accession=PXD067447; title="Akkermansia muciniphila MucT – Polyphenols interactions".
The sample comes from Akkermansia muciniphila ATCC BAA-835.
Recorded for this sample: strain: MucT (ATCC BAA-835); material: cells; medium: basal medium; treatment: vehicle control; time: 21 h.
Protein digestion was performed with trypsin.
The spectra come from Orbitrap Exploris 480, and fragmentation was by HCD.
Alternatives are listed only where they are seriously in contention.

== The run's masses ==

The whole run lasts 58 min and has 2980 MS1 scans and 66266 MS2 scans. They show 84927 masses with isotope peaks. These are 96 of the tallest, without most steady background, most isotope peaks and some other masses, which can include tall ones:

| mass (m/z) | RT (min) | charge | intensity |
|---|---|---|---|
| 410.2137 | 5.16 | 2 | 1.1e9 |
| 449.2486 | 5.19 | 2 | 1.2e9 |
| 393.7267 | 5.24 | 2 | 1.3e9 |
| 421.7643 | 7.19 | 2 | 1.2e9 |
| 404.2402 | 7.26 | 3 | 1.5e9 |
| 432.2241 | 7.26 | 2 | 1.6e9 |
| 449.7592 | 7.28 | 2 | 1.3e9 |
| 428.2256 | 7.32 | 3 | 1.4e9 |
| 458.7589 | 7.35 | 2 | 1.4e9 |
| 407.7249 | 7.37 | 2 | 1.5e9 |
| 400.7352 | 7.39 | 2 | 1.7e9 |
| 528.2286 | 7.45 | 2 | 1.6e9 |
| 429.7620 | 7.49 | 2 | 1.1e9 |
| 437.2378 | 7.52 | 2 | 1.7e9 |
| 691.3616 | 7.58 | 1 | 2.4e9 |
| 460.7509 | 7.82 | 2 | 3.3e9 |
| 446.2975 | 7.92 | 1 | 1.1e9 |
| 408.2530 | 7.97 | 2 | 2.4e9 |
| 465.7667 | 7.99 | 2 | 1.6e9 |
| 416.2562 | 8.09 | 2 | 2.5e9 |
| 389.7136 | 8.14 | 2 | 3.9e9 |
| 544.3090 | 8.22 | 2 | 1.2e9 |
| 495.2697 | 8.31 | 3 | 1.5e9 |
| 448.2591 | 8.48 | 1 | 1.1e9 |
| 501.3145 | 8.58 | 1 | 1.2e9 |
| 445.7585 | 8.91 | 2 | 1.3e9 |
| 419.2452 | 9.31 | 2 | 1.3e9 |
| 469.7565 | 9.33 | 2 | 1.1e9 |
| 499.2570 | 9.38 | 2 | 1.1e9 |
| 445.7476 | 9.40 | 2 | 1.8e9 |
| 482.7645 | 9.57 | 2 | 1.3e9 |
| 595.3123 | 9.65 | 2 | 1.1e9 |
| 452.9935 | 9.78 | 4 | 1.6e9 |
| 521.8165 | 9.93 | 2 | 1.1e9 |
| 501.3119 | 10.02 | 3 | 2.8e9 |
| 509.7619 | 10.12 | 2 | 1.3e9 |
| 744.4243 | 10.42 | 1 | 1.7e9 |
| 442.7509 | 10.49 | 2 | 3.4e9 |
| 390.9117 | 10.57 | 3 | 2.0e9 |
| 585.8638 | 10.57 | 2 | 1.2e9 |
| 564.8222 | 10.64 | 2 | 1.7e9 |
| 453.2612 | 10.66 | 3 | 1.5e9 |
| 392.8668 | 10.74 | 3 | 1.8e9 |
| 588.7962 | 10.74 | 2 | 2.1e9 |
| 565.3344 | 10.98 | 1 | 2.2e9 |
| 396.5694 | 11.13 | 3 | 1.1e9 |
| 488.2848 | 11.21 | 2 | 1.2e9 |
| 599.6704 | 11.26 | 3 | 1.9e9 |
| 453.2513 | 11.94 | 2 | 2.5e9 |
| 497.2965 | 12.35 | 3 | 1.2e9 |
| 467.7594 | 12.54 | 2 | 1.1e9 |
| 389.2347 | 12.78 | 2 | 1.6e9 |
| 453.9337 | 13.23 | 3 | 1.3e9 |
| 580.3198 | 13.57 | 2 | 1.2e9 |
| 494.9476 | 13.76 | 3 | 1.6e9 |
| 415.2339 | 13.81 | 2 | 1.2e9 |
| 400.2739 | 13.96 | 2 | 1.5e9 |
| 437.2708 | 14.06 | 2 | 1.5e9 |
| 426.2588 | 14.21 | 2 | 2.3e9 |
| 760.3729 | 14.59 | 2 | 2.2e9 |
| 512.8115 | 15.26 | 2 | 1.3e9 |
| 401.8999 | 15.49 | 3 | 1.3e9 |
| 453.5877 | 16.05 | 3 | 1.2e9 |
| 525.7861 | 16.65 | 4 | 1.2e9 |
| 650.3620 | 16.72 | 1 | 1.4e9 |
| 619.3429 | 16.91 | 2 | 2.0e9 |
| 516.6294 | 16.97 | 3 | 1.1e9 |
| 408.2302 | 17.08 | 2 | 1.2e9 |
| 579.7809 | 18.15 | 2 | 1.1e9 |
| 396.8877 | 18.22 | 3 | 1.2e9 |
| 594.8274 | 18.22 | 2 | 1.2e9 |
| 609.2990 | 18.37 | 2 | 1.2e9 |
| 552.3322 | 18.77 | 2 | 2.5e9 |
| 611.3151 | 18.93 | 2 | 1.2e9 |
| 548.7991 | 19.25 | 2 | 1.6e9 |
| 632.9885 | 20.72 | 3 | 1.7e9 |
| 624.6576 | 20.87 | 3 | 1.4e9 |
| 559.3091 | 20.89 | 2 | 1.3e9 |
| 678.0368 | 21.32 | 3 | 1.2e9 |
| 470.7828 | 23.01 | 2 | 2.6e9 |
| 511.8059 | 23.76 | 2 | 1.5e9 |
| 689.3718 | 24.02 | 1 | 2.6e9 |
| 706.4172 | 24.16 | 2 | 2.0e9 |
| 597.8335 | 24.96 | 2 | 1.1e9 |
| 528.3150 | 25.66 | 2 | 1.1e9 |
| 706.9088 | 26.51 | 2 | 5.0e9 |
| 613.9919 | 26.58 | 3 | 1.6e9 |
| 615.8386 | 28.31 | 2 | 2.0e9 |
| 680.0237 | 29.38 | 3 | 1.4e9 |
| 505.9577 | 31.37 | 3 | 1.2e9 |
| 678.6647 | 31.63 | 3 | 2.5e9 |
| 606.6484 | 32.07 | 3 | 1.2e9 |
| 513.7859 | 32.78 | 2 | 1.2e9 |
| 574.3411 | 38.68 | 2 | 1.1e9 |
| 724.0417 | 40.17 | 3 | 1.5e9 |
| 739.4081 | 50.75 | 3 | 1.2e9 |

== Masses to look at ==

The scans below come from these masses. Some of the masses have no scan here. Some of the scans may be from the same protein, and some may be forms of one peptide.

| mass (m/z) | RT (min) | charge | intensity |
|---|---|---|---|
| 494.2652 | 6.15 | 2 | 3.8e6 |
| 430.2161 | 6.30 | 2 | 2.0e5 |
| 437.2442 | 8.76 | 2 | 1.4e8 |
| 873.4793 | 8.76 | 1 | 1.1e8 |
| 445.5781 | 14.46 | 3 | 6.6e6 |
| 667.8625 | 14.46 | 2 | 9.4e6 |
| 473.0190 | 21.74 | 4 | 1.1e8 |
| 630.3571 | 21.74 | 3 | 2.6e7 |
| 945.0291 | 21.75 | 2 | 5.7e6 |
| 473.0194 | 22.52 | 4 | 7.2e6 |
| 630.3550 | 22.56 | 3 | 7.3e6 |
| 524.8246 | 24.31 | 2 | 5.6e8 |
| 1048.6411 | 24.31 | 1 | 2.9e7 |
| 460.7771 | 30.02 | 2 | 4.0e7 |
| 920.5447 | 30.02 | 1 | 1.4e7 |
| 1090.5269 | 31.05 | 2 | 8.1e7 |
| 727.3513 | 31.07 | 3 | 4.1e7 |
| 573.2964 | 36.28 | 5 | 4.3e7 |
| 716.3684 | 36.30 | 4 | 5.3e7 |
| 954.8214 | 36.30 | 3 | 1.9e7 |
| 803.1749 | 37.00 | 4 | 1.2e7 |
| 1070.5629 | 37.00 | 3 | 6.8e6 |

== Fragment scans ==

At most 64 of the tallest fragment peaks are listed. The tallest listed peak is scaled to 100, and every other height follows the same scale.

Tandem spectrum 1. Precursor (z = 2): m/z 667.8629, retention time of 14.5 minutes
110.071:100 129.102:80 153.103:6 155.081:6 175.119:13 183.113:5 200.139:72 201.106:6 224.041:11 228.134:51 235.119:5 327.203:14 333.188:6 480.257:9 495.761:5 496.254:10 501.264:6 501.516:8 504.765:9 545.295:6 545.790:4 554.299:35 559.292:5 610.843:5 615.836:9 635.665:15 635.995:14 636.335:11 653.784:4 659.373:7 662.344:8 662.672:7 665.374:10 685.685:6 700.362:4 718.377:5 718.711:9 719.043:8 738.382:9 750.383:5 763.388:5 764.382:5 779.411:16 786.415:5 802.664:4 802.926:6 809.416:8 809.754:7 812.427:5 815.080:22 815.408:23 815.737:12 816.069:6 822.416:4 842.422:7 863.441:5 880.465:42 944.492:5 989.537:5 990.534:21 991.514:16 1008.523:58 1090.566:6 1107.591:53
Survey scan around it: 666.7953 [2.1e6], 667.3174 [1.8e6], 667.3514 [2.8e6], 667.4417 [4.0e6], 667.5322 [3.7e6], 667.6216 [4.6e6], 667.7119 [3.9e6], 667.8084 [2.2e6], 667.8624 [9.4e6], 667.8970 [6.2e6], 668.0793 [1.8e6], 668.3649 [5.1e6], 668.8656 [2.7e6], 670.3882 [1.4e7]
Candidates, best first:
#1 NIVQTNGKFGTR [confident, 99%]
From: Uncharacterized protein (Amuc_1099, B2UR40)
Peak assignments: y1 175.119; a2 200.139; b2 228.134; b3 327.203; y3 333.188; y4 480.257; y9-18^2+ 495.761; y9-17^2+ 496.254; y9^2+ 504.765; y10-18^2+ 545.295; y10-17^2+ 545.790; y10^2+ 554.299; y11^2+ 610.843; y6 665.374; y7 779.411; y8-17 863.441; y8 880.465; y9 1008.523; y10-17 1090.566; y10 1107.591

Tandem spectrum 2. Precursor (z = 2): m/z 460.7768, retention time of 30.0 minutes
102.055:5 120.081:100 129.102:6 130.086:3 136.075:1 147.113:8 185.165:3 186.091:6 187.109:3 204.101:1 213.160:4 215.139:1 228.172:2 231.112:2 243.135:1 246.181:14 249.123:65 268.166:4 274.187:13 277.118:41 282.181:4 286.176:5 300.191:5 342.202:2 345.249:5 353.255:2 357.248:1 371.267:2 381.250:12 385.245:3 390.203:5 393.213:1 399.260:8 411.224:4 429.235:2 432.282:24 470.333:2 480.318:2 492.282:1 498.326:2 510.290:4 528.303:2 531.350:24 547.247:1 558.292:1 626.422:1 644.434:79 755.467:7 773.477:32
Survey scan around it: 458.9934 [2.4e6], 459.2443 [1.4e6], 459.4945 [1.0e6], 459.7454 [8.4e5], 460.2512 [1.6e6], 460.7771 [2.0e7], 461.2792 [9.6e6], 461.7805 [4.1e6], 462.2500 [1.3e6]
Candidates, best first:
#1 FELVSVVK [confident, 99%]
From: Uncharacterized protein (Amuc_1099, B2UR40)
Peak assignments: immonium E 102.055; immonium F 120.081; y1-18 129.102; y1-17 130.086; y1 147.113; LV-28 internal 185.165; VS internal 187.109; LV internal 213.160; EL-28 internal 215.139; y2-18 228.172; EL internal 243.135; y2 246.181; a2 249.123; VSV-18 internal 268.166; b2 277.118; LVS-18 internal 282.181; VSV internal 286.176; LVS internal 300.191; ELV internal 342.202; y3 345.249; VSVV internal 385.245; b3 390.203; LVSV internal 399.260; ELVS internal 429.235; y4 432.282; y5 531.350; b5-18 558.292; y6-18 626.422; y6 644.434; y7-18 755.467; y7 773.477

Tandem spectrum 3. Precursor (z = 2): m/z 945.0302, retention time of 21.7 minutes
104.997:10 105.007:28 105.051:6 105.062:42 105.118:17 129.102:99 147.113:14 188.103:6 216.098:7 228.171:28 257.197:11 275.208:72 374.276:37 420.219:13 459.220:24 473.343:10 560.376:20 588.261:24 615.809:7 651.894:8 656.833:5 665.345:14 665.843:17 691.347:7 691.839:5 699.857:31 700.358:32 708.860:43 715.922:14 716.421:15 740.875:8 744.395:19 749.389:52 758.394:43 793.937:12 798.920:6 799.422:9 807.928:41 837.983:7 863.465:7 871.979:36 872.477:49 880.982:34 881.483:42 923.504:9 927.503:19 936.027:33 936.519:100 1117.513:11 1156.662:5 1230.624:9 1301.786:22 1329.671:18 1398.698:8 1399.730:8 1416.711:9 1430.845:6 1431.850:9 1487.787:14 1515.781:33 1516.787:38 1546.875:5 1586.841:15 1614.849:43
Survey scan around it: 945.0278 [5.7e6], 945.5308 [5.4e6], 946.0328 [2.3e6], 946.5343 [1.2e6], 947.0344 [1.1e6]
Candidates, best first:
#1 NTKDEPRFELVSVVKK [confident, 99%]
From: Uncharacterized protein (Amuc_1099, B2UR40)
Peak assignments: y1-18 129.102; y1 147.113; a2 188.103; b2 216.098; VK internal 228.171; y2-18 257.197; y2 275.208; y3 374.276; b4 459.220; y4 473.343; y5 560.376; b5 588.261; b10^2+ 615.809; b11-17^2+ 656.833; b11^2+ 665.345; b11^2+ isotope 665.843; b12-18^2+ 699.857; b12-18^2+ isotope 700.358; b12^2+ 708.860; y12^2+ 715.922; y12^2+ isotope 716.421; b13-18^2+ 749.389; b13^2+ 758.394; b14-18^2+ 798.920; b14-17^2+ 799.422; b14^2+ 807.928; b15-17^2+ 863.465; b15^2+ 871.979; b15^2+ isotope 872.477; p-18^2+ 936.027; p-17^2+ 936.519; y11 1301.786; b11 1329.671; b12-18 1398.698; b12 1416.711; y12 1430.845; y12 isotope 1431.850; a13 1487.787; b13 1515.781; b13 isotope 1516.787; b14 1614.849

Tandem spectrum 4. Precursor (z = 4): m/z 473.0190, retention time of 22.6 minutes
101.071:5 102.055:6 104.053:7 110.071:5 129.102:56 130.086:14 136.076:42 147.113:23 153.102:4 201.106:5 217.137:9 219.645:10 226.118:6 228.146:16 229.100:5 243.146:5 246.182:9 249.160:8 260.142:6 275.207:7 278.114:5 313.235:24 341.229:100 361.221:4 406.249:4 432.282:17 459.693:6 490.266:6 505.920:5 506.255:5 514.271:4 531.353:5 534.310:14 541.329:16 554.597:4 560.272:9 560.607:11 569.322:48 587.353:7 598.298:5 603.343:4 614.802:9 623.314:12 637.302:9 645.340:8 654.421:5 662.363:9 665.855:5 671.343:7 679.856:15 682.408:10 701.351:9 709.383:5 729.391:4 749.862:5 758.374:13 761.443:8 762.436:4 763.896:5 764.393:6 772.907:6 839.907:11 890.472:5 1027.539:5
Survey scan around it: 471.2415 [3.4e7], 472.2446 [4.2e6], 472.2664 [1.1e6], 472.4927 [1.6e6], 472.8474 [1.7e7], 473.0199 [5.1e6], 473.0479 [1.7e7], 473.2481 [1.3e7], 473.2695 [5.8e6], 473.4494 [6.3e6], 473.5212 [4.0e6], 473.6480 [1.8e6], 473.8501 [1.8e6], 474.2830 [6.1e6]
Compared with scan 2, the neutral mass is about 968.51 Da heavier. Shared peaks include that scan's y1, y2, y4 and y5.
Candidates, best first:
#1 KNTKDEPRFELVSVVK [confident, 99%]
From: Uncharacterized protein (Amuc_1099, B2UR40)
Peak assignments: immonium E 102.055; y1-18 129.102; y1-17 130.086; y1 147.113; b2-17 226.118; b2 243.146; y2 246.182; y4 432.282; y5 531.353; y10^2+ 587.353; b10-17^2+ 614.802; b10^2+ 623.314; b11-17^2+ 671.343; b11^2+ 679.856; y12^2+ 709.383; b12^2+ 729.391; b13-18^2+ 763.896; b13-17^2+ 764.393; b13^2+ 772.907
Likely interfering peptide: RAIPMIYNKMDHEVQGAMKK (5+, m/z 472.85): b2 228.146; y2 275.207; b3 341.229; y3 406.249; y5 534.310; b5 569.322; y6 662.363; b6 682.408; y8 890.472; y9 1027.539

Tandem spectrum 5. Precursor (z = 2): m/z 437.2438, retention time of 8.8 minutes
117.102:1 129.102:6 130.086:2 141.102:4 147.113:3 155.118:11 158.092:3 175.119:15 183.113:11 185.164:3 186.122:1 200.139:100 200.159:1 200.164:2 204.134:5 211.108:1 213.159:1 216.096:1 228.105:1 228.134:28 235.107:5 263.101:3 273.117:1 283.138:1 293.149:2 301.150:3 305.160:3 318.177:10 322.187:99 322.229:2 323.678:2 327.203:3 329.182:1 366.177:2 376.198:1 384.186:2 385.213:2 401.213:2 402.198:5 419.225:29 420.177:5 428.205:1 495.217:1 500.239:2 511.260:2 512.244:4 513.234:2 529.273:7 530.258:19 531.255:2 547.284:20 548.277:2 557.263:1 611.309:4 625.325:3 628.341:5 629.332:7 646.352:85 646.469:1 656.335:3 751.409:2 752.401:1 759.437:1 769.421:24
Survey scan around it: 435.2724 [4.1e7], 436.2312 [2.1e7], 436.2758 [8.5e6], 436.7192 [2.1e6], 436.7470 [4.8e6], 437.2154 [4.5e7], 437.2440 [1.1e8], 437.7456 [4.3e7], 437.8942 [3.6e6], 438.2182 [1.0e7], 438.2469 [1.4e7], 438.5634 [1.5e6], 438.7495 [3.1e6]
Compared with scan 1, this peptide measures about 461.24 Da lighter. Shared peaks include that scan's b2 and b3. Shifted by that mass: that scan's y6 to 204.134 (y2 here), y7 to 318.177 (y3 here), y8 to 419.225 (y4 here), y9 to 547.284 (y5 here), y10 to 646.352 (y6 here).
Candidates, best first:
#1 NIVQTNGK [confident, 99%]
From: Uncharacterized protein (Amuc_1099, B2UR40)
Peak assignments: y1-18 129.102; y1-17 130.086; y1 147.113; IV-28 internal 185.164; y2-18 186.122; a2 200.139; y2 204.134; b2-17 211.108; IV internal 213.159; TN internal 216.096; b2 228.134; TNG internal 273.117; y3-17 301.150; y3 318.177; y6^2+ 323.678; b3 327.203; VQT internal 329.182; y4-18 401.213; y4-17 402.198; y4 419.225; y5-18 529.273; y5-17 530.258; y5 547.284; y6-18 628.341; y6 646.352; y7 759.437

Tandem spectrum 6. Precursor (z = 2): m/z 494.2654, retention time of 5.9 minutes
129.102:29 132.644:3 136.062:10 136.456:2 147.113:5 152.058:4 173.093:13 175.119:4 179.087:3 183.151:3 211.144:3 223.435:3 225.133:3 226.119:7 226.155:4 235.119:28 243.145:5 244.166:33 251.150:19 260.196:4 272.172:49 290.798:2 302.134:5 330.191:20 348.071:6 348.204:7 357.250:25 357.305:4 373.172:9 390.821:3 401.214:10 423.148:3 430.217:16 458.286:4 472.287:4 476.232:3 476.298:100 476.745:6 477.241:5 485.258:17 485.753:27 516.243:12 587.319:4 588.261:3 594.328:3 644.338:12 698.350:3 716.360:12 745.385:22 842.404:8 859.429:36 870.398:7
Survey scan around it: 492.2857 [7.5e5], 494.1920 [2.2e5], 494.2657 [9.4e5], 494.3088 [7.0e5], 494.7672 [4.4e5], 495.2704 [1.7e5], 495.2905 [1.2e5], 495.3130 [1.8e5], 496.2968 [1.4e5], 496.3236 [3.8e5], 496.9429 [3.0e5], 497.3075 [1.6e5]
Candidates, best first:
#1 KNTKDEPR [confident, 99%]
From: Uncharacterized protein (Amuc_1099, B2UR40)
Peak assignments: y1 175.119; b2-18 225.133; b2-17 226.119; b2 243.145; y2 272.172; KDE internal 373.172; y3 401.214; y7^2+ 430.217; b4 472.287; p-18^2+ 485.258; p-17^2+ 485.753; y4 516.243; b5 587.319; y5 644.338; b6-18 698.350; b6 716.360; y6 745.385; y7-17 842.404; y7 859.429

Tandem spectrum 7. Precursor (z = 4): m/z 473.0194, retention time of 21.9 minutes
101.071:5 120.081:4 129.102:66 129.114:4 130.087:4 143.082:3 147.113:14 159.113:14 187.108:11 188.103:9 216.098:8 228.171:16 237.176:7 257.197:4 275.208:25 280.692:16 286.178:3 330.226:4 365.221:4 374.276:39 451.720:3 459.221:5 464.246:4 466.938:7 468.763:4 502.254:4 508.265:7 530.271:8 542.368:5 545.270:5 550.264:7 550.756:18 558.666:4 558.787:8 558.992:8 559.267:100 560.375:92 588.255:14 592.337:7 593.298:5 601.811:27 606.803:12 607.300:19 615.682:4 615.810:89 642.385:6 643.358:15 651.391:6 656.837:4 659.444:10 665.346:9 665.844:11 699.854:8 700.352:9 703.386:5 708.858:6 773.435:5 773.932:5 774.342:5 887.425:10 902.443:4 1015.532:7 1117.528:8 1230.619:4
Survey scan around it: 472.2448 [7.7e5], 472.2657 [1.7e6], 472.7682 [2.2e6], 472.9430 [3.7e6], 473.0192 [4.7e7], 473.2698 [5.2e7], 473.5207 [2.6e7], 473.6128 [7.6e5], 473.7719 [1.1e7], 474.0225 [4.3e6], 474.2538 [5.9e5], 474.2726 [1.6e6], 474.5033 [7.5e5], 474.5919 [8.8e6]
The same neutral mass as scan 3, in a different charge state and at about the same time. Shared peaks include that scan's b5, b10^2+, b11^2+, b12^2+, y1, y2, y3 and y5.
Candidates, best first:
#1 NTKDEPRFELVSVVKK [confident, 99%]
From: Uncharacterized protein (Amuc_1099, B2UR40)
Peak assignments: immonium F 120.081; y1-18 129.102; immonium R 129.114; y1-17 130.087; y1 147.113; VS-28 internal 159.113; VS internal 187.108; a2 188.103; b2 216.098; VK internal 228.171; y4^2+ 237.176; y2-18 257.197; y2 275.208; y5^2+ 280.692; VSV internal 286.178; y6^2+ 330.226; y3 374.276; b4 459.221; p-17^4+ 468.763; EPRF internal 530.271; y5-18 542.368; b9-18^2+ 550.264; b9-17^2+ 550.756; b9^2+ 559.267; y5 560.375; b5 588.255; y15^3+ 592.337; b10-18^2+ 606.803; b10-17^2+ 607.300; b10^2+ 615.810; PRFEL internal 643.358; b11-17^2+ 656.837; y6 659.444; b11^2+ 665.346; b11^2+ isotope 665.844; b12-18^2+ 699.854; b12-17^2+ 700.352; b12^2+ 708.858; y13^2+ 773.435; y13^2+ isotope 773.932; b9 1117.528; b10 1230.619

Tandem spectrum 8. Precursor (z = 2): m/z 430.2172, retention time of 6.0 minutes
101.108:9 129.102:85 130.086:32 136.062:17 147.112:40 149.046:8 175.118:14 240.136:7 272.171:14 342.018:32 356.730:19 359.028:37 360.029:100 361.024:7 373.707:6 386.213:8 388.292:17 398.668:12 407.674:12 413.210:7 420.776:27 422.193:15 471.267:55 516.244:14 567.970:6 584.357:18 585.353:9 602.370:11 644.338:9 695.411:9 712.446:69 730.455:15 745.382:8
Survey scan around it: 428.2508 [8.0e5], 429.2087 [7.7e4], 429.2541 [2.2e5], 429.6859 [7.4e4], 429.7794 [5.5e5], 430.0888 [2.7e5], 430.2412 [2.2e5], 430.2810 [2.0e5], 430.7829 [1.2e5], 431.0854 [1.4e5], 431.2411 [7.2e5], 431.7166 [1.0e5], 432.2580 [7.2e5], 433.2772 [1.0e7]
Compared with scan 6, the neutral mass is about 128.10 Da lighter. Recurring here: that scan's y1, y2, y4, y5 and y6.
Candidates, best first:
#1 NTKDEPR [fairly confident, 90%]
From: Uncharacterized protein (Amuc_1099, B2UR40)
Peak assignments: immonium K 101.108; y1 175.118; y2 272.171; y4 516.244; y5 644.338; y6 745.382

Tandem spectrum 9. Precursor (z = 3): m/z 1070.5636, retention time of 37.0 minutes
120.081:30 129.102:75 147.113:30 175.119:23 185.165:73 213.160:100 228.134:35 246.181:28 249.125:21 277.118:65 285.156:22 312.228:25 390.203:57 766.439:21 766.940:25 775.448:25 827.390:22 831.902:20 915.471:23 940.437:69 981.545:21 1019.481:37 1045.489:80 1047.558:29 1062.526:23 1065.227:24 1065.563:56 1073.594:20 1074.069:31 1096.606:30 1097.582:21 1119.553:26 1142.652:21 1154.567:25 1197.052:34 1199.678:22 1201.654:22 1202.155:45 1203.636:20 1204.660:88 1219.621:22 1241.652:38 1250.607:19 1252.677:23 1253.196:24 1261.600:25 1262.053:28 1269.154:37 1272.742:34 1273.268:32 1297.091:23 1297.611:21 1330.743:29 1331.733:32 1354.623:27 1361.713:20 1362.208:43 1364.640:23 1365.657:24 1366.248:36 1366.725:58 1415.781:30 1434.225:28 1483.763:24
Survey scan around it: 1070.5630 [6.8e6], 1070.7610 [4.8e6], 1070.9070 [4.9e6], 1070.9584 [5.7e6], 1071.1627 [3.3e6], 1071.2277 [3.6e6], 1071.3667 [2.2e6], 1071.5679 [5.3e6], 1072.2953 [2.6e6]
Relative to scan 2, the neutral mass is about 2289.13 Da heavier. The peaks in common include scan 2's b2, b3, y1 and y2.
Candidates, best first:
#1 FELVSVVKKEFKNPSLDMVETDEEAVVK [fairly confident, 90%]
From: Uncharacterized protein (Amuc_1099, B2UR40)
Peak assignments: immonium F 120.081; y1-18 129.102; y1 147.113; y2 246.181; a2 249.125; b2 277.118; b3 390.203; y9 1019.481; b10-17 1142.652; y20^2+ 1154.567

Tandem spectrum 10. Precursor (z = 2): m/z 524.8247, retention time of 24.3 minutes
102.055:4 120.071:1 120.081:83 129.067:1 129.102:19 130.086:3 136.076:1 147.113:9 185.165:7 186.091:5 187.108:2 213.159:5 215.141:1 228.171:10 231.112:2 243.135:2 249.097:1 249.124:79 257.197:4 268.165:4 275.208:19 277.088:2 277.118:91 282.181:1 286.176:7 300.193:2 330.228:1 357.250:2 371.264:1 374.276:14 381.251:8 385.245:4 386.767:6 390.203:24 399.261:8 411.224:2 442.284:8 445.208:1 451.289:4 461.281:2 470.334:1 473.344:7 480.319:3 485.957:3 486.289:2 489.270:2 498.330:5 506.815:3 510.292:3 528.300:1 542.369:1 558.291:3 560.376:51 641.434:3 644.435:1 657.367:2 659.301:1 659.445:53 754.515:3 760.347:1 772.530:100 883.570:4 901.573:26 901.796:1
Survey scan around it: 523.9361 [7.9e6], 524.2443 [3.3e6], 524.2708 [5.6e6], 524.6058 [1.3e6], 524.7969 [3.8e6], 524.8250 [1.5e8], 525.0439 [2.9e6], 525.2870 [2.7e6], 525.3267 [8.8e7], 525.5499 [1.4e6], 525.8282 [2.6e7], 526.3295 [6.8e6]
Compared with scan 2, this peptide measures about 128.10 Da heavier. Recurring here: that scan's b2, b3 and y1. Shifted by that mass: that scan's y2 to 374.276 (y3 here), y3 to 473.344 (y4 here), y4 to 560.376 (y5 here), y5 to 659.445 (y6 here), y6 to 772.530 (y7 here).
Candidates, best first:
#1 FELVSVVKK [confident, 99%]
From: Uncharacterized protein (Amuc_1099, B2UR40)
Peak assignments: immonium E 102.055; immonium F 120.081; y1-18 129.102; y1-17 130.086; y1 147.113; LV-28 internal 185.165; VS internal 187.108; LV internal 213.159; EL-28 internal 215.141; VK internal 228.171; EL internal 243.135; a2 249.124; y2-18 257.197; VSV-18 internal 268.165; y2 275.208; b2 277.118; LVS-18 internal 282.181; VSV internal 286.176; LVS internal 300.193; y6^2+ 330.228; y3-17 357.250; y3 374.276; VSVV internal 385.245; y7^2+ 386.767; b3 390.203; LVSV internal 399.261; y8-18^2+ 442.284; y8^2+ 451.289; y4 473.344; b4 489.270; y5-18 542.369; b5-18 558.291; y5 560.376; y6-18 641.434; y6 659.445; y7-18 754.515; y7 772.530; y8 901.573

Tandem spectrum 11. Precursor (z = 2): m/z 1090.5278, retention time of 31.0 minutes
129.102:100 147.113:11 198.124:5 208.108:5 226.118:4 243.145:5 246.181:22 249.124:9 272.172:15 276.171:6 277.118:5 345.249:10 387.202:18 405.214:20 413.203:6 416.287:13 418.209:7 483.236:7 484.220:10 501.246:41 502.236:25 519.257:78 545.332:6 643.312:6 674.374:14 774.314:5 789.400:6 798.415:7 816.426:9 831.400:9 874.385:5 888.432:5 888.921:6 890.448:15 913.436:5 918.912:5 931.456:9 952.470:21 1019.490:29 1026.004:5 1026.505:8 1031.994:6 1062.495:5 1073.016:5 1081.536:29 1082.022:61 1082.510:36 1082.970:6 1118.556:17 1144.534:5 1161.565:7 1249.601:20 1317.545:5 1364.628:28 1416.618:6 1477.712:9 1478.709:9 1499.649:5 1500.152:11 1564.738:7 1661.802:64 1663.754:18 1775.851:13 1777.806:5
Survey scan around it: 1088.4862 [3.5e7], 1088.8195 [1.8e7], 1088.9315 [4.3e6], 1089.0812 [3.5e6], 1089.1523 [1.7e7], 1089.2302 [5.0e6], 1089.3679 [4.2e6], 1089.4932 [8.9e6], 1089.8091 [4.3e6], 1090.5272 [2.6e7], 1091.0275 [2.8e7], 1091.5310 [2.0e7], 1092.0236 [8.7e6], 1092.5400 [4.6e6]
Relative to scan 9, this peptide measures about 1029.63 Da lighter. Shared peaks include scan 9's y1, y2 and y9.
Candidates, best first:
#1 EFKNPSLDMVETDEEAVVK [confident, 99%]
From: Uncharacterized protein (Amuc_1099, B2UR40)
Peak assignments: y1-18 129.102; y1 147.113; KN internal 243.145; y2 246.181; a2 249.124; FK internal 276.171; b2 277.118; y3 345.249; b3-18 387.202; b3 405.214; PSLD internal 413.203; y4 416.287; b4-18 501.246; b4 519.257; y5 545.332; PSLDMV internal 643.312; y6 674.374; y7 789.400; b7-18 798.415; b7 816.426; y15^2+ 831.400; y16^2+ 888.432; y8 890.448; b8-18 913.436; b8 931.456; y17^2+ 952.470; y9 1019.490; y18^2+ 1026.004; y18^2+ isotope 1026.505; b9 1062.495; p-17^2+ 1082.022; y10 1118.556; b10-17 1144.534; b10 1161.565; y11 1249.601; y12 1364.628; y13 1477.712; y13 isotope 1478.709; y14 1564.738; y15 1661.802; y16 1775.851

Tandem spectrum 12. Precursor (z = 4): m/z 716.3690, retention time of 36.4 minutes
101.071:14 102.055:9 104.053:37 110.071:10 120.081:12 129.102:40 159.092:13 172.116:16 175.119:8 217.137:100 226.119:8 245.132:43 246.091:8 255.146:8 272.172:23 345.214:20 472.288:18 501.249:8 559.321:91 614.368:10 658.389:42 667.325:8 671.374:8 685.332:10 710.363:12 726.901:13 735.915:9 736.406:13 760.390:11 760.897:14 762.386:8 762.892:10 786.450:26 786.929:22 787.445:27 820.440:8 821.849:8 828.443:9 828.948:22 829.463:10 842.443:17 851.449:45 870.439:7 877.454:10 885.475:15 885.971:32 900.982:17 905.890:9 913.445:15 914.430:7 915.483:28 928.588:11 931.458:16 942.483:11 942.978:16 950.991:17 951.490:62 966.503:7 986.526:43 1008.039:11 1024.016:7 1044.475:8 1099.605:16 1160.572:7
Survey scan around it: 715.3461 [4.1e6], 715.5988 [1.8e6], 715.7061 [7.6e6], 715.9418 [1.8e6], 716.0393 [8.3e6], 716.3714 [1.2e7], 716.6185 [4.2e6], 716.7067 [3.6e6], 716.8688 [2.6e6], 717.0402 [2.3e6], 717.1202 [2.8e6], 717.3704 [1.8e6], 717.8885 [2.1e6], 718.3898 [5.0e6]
Candidates, best first:
#1 EFKNPSLDMVETDEEAVVKDLKPTK [fairly confident, 90%]
From: Uncharacterized protein (Amuc_1099, B2UR40)
Peak assignments: a1 102.055; immonium M 104.053; immonium F 120.081; y1-18 129.102; y3 345.214; b4-18 501.249; y11^2+ 614.368; b6-18 685.332; y13^2+ 736.406; y14^2+ 786.929; y15-18^2+ 842.443; y15^2+ 851.449; y16^2+ 900.982; b8-18 913.445; b8-17 914.430; y8 928.588; b8 931.458; y17^2+ 966.503; y18^2+ 1024.016; b9-18 1044.475

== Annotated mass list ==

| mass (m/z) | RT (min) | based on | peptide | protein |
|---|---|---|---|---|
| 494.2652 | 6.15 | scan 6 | KNTKDEPR | Uncharacterized protein (B2UR40) |
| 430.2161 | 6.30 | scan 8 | NTKDEPR | Uncharacterized protein (B2UR40) |
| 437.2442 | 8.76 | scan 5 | NIVQTNGK | Uncharacterized protein (B2UR40) |
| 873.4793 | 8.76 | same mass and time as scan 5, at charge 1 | NIVQTNGK | Uncharacterized protein (B2UR40) |
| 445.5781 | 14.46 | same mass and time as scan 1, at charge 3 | NIVQTNGKFGTR | Uncharacterized protein (B2UR40) |
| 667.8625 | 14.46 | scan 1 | NIVQTNGKFGTR | Uncharacterized protein (B2UR40) |
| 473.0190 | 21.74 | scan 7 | NTKDEPRFELVSVVKK | Uncharacterized protein (B2UR40) |
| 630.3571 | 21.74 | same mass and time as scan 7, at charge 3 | NTKDEPRFELVSVVKK | Uncharacterized protein (B2UR40) |
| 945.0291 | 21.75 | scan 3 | NTKDEPRFELVSVVKK | Uncharacterized protein (B2UR40) |
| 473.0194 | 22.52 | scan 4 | KNTKDEPRFELVSVVK | Uncharacterized protein (B2UR40) |
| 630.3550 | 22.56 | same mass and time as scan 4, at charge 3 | KNTKDEPRFELVSVVK | Uncharacterized protein (B2UR40) |
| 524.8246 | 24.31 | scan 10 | FELVSVVKK | Uncharacterized protein (B2UR40) |
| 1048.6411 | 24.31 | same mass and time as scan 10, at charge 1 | FELVSVVKK | Uncharacterized protein (B2UR40) |
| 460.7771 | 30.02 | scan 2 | FELVSVVK | Uncharacterized protein (B2UR40) |
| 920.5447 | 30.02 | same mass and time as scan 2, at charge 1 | FELVSVVK | Uncharacterized protein (B2UR40) |
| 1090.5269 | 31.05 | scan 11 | EFKNPSLDMVETDEEAVVK | Uncharacterized protein (B2UR40) |
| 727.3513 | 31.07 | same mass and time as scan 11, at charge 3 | EFKNPSLDMVETDEEAVVK | Uncharacterized protein (B2UR40) |
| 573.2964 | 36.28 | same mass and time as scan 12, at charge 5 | EFKNPSLDMVETDEEAVVKDLKPTK | Uncharacterized protein (B2UR40) |
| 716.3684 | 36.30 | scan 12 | EFKNPSLDMVETDEEAVVKDLKPTK | Uncharacterized protein (B2UR40) |
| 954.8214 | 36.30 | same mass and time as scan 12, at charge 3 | EFKNPSLDMVETDEEAVVKDLKPTK | Uncharacterized protein (B2UR40) |
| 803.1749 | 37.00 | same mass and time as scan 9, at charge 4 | FELVSVVKKEFKNPSLDMVETDEEAVVK | Uncharacterized protein (B2UR40) |
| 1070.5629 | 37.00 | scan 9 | FELVSVVKKEFKNPSLDMVETDEEAVVK | Uncharacterized protein (B2UR40) |

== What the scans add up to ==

- Scans 1, 2, 3, 4, 5, 6, 7, 8, 9, 10, 11 and 12: 11 peptides of Uncharacterized protein (Amuc_1099, B2UR40). These scans cover residues 201-254 of its 337 residues.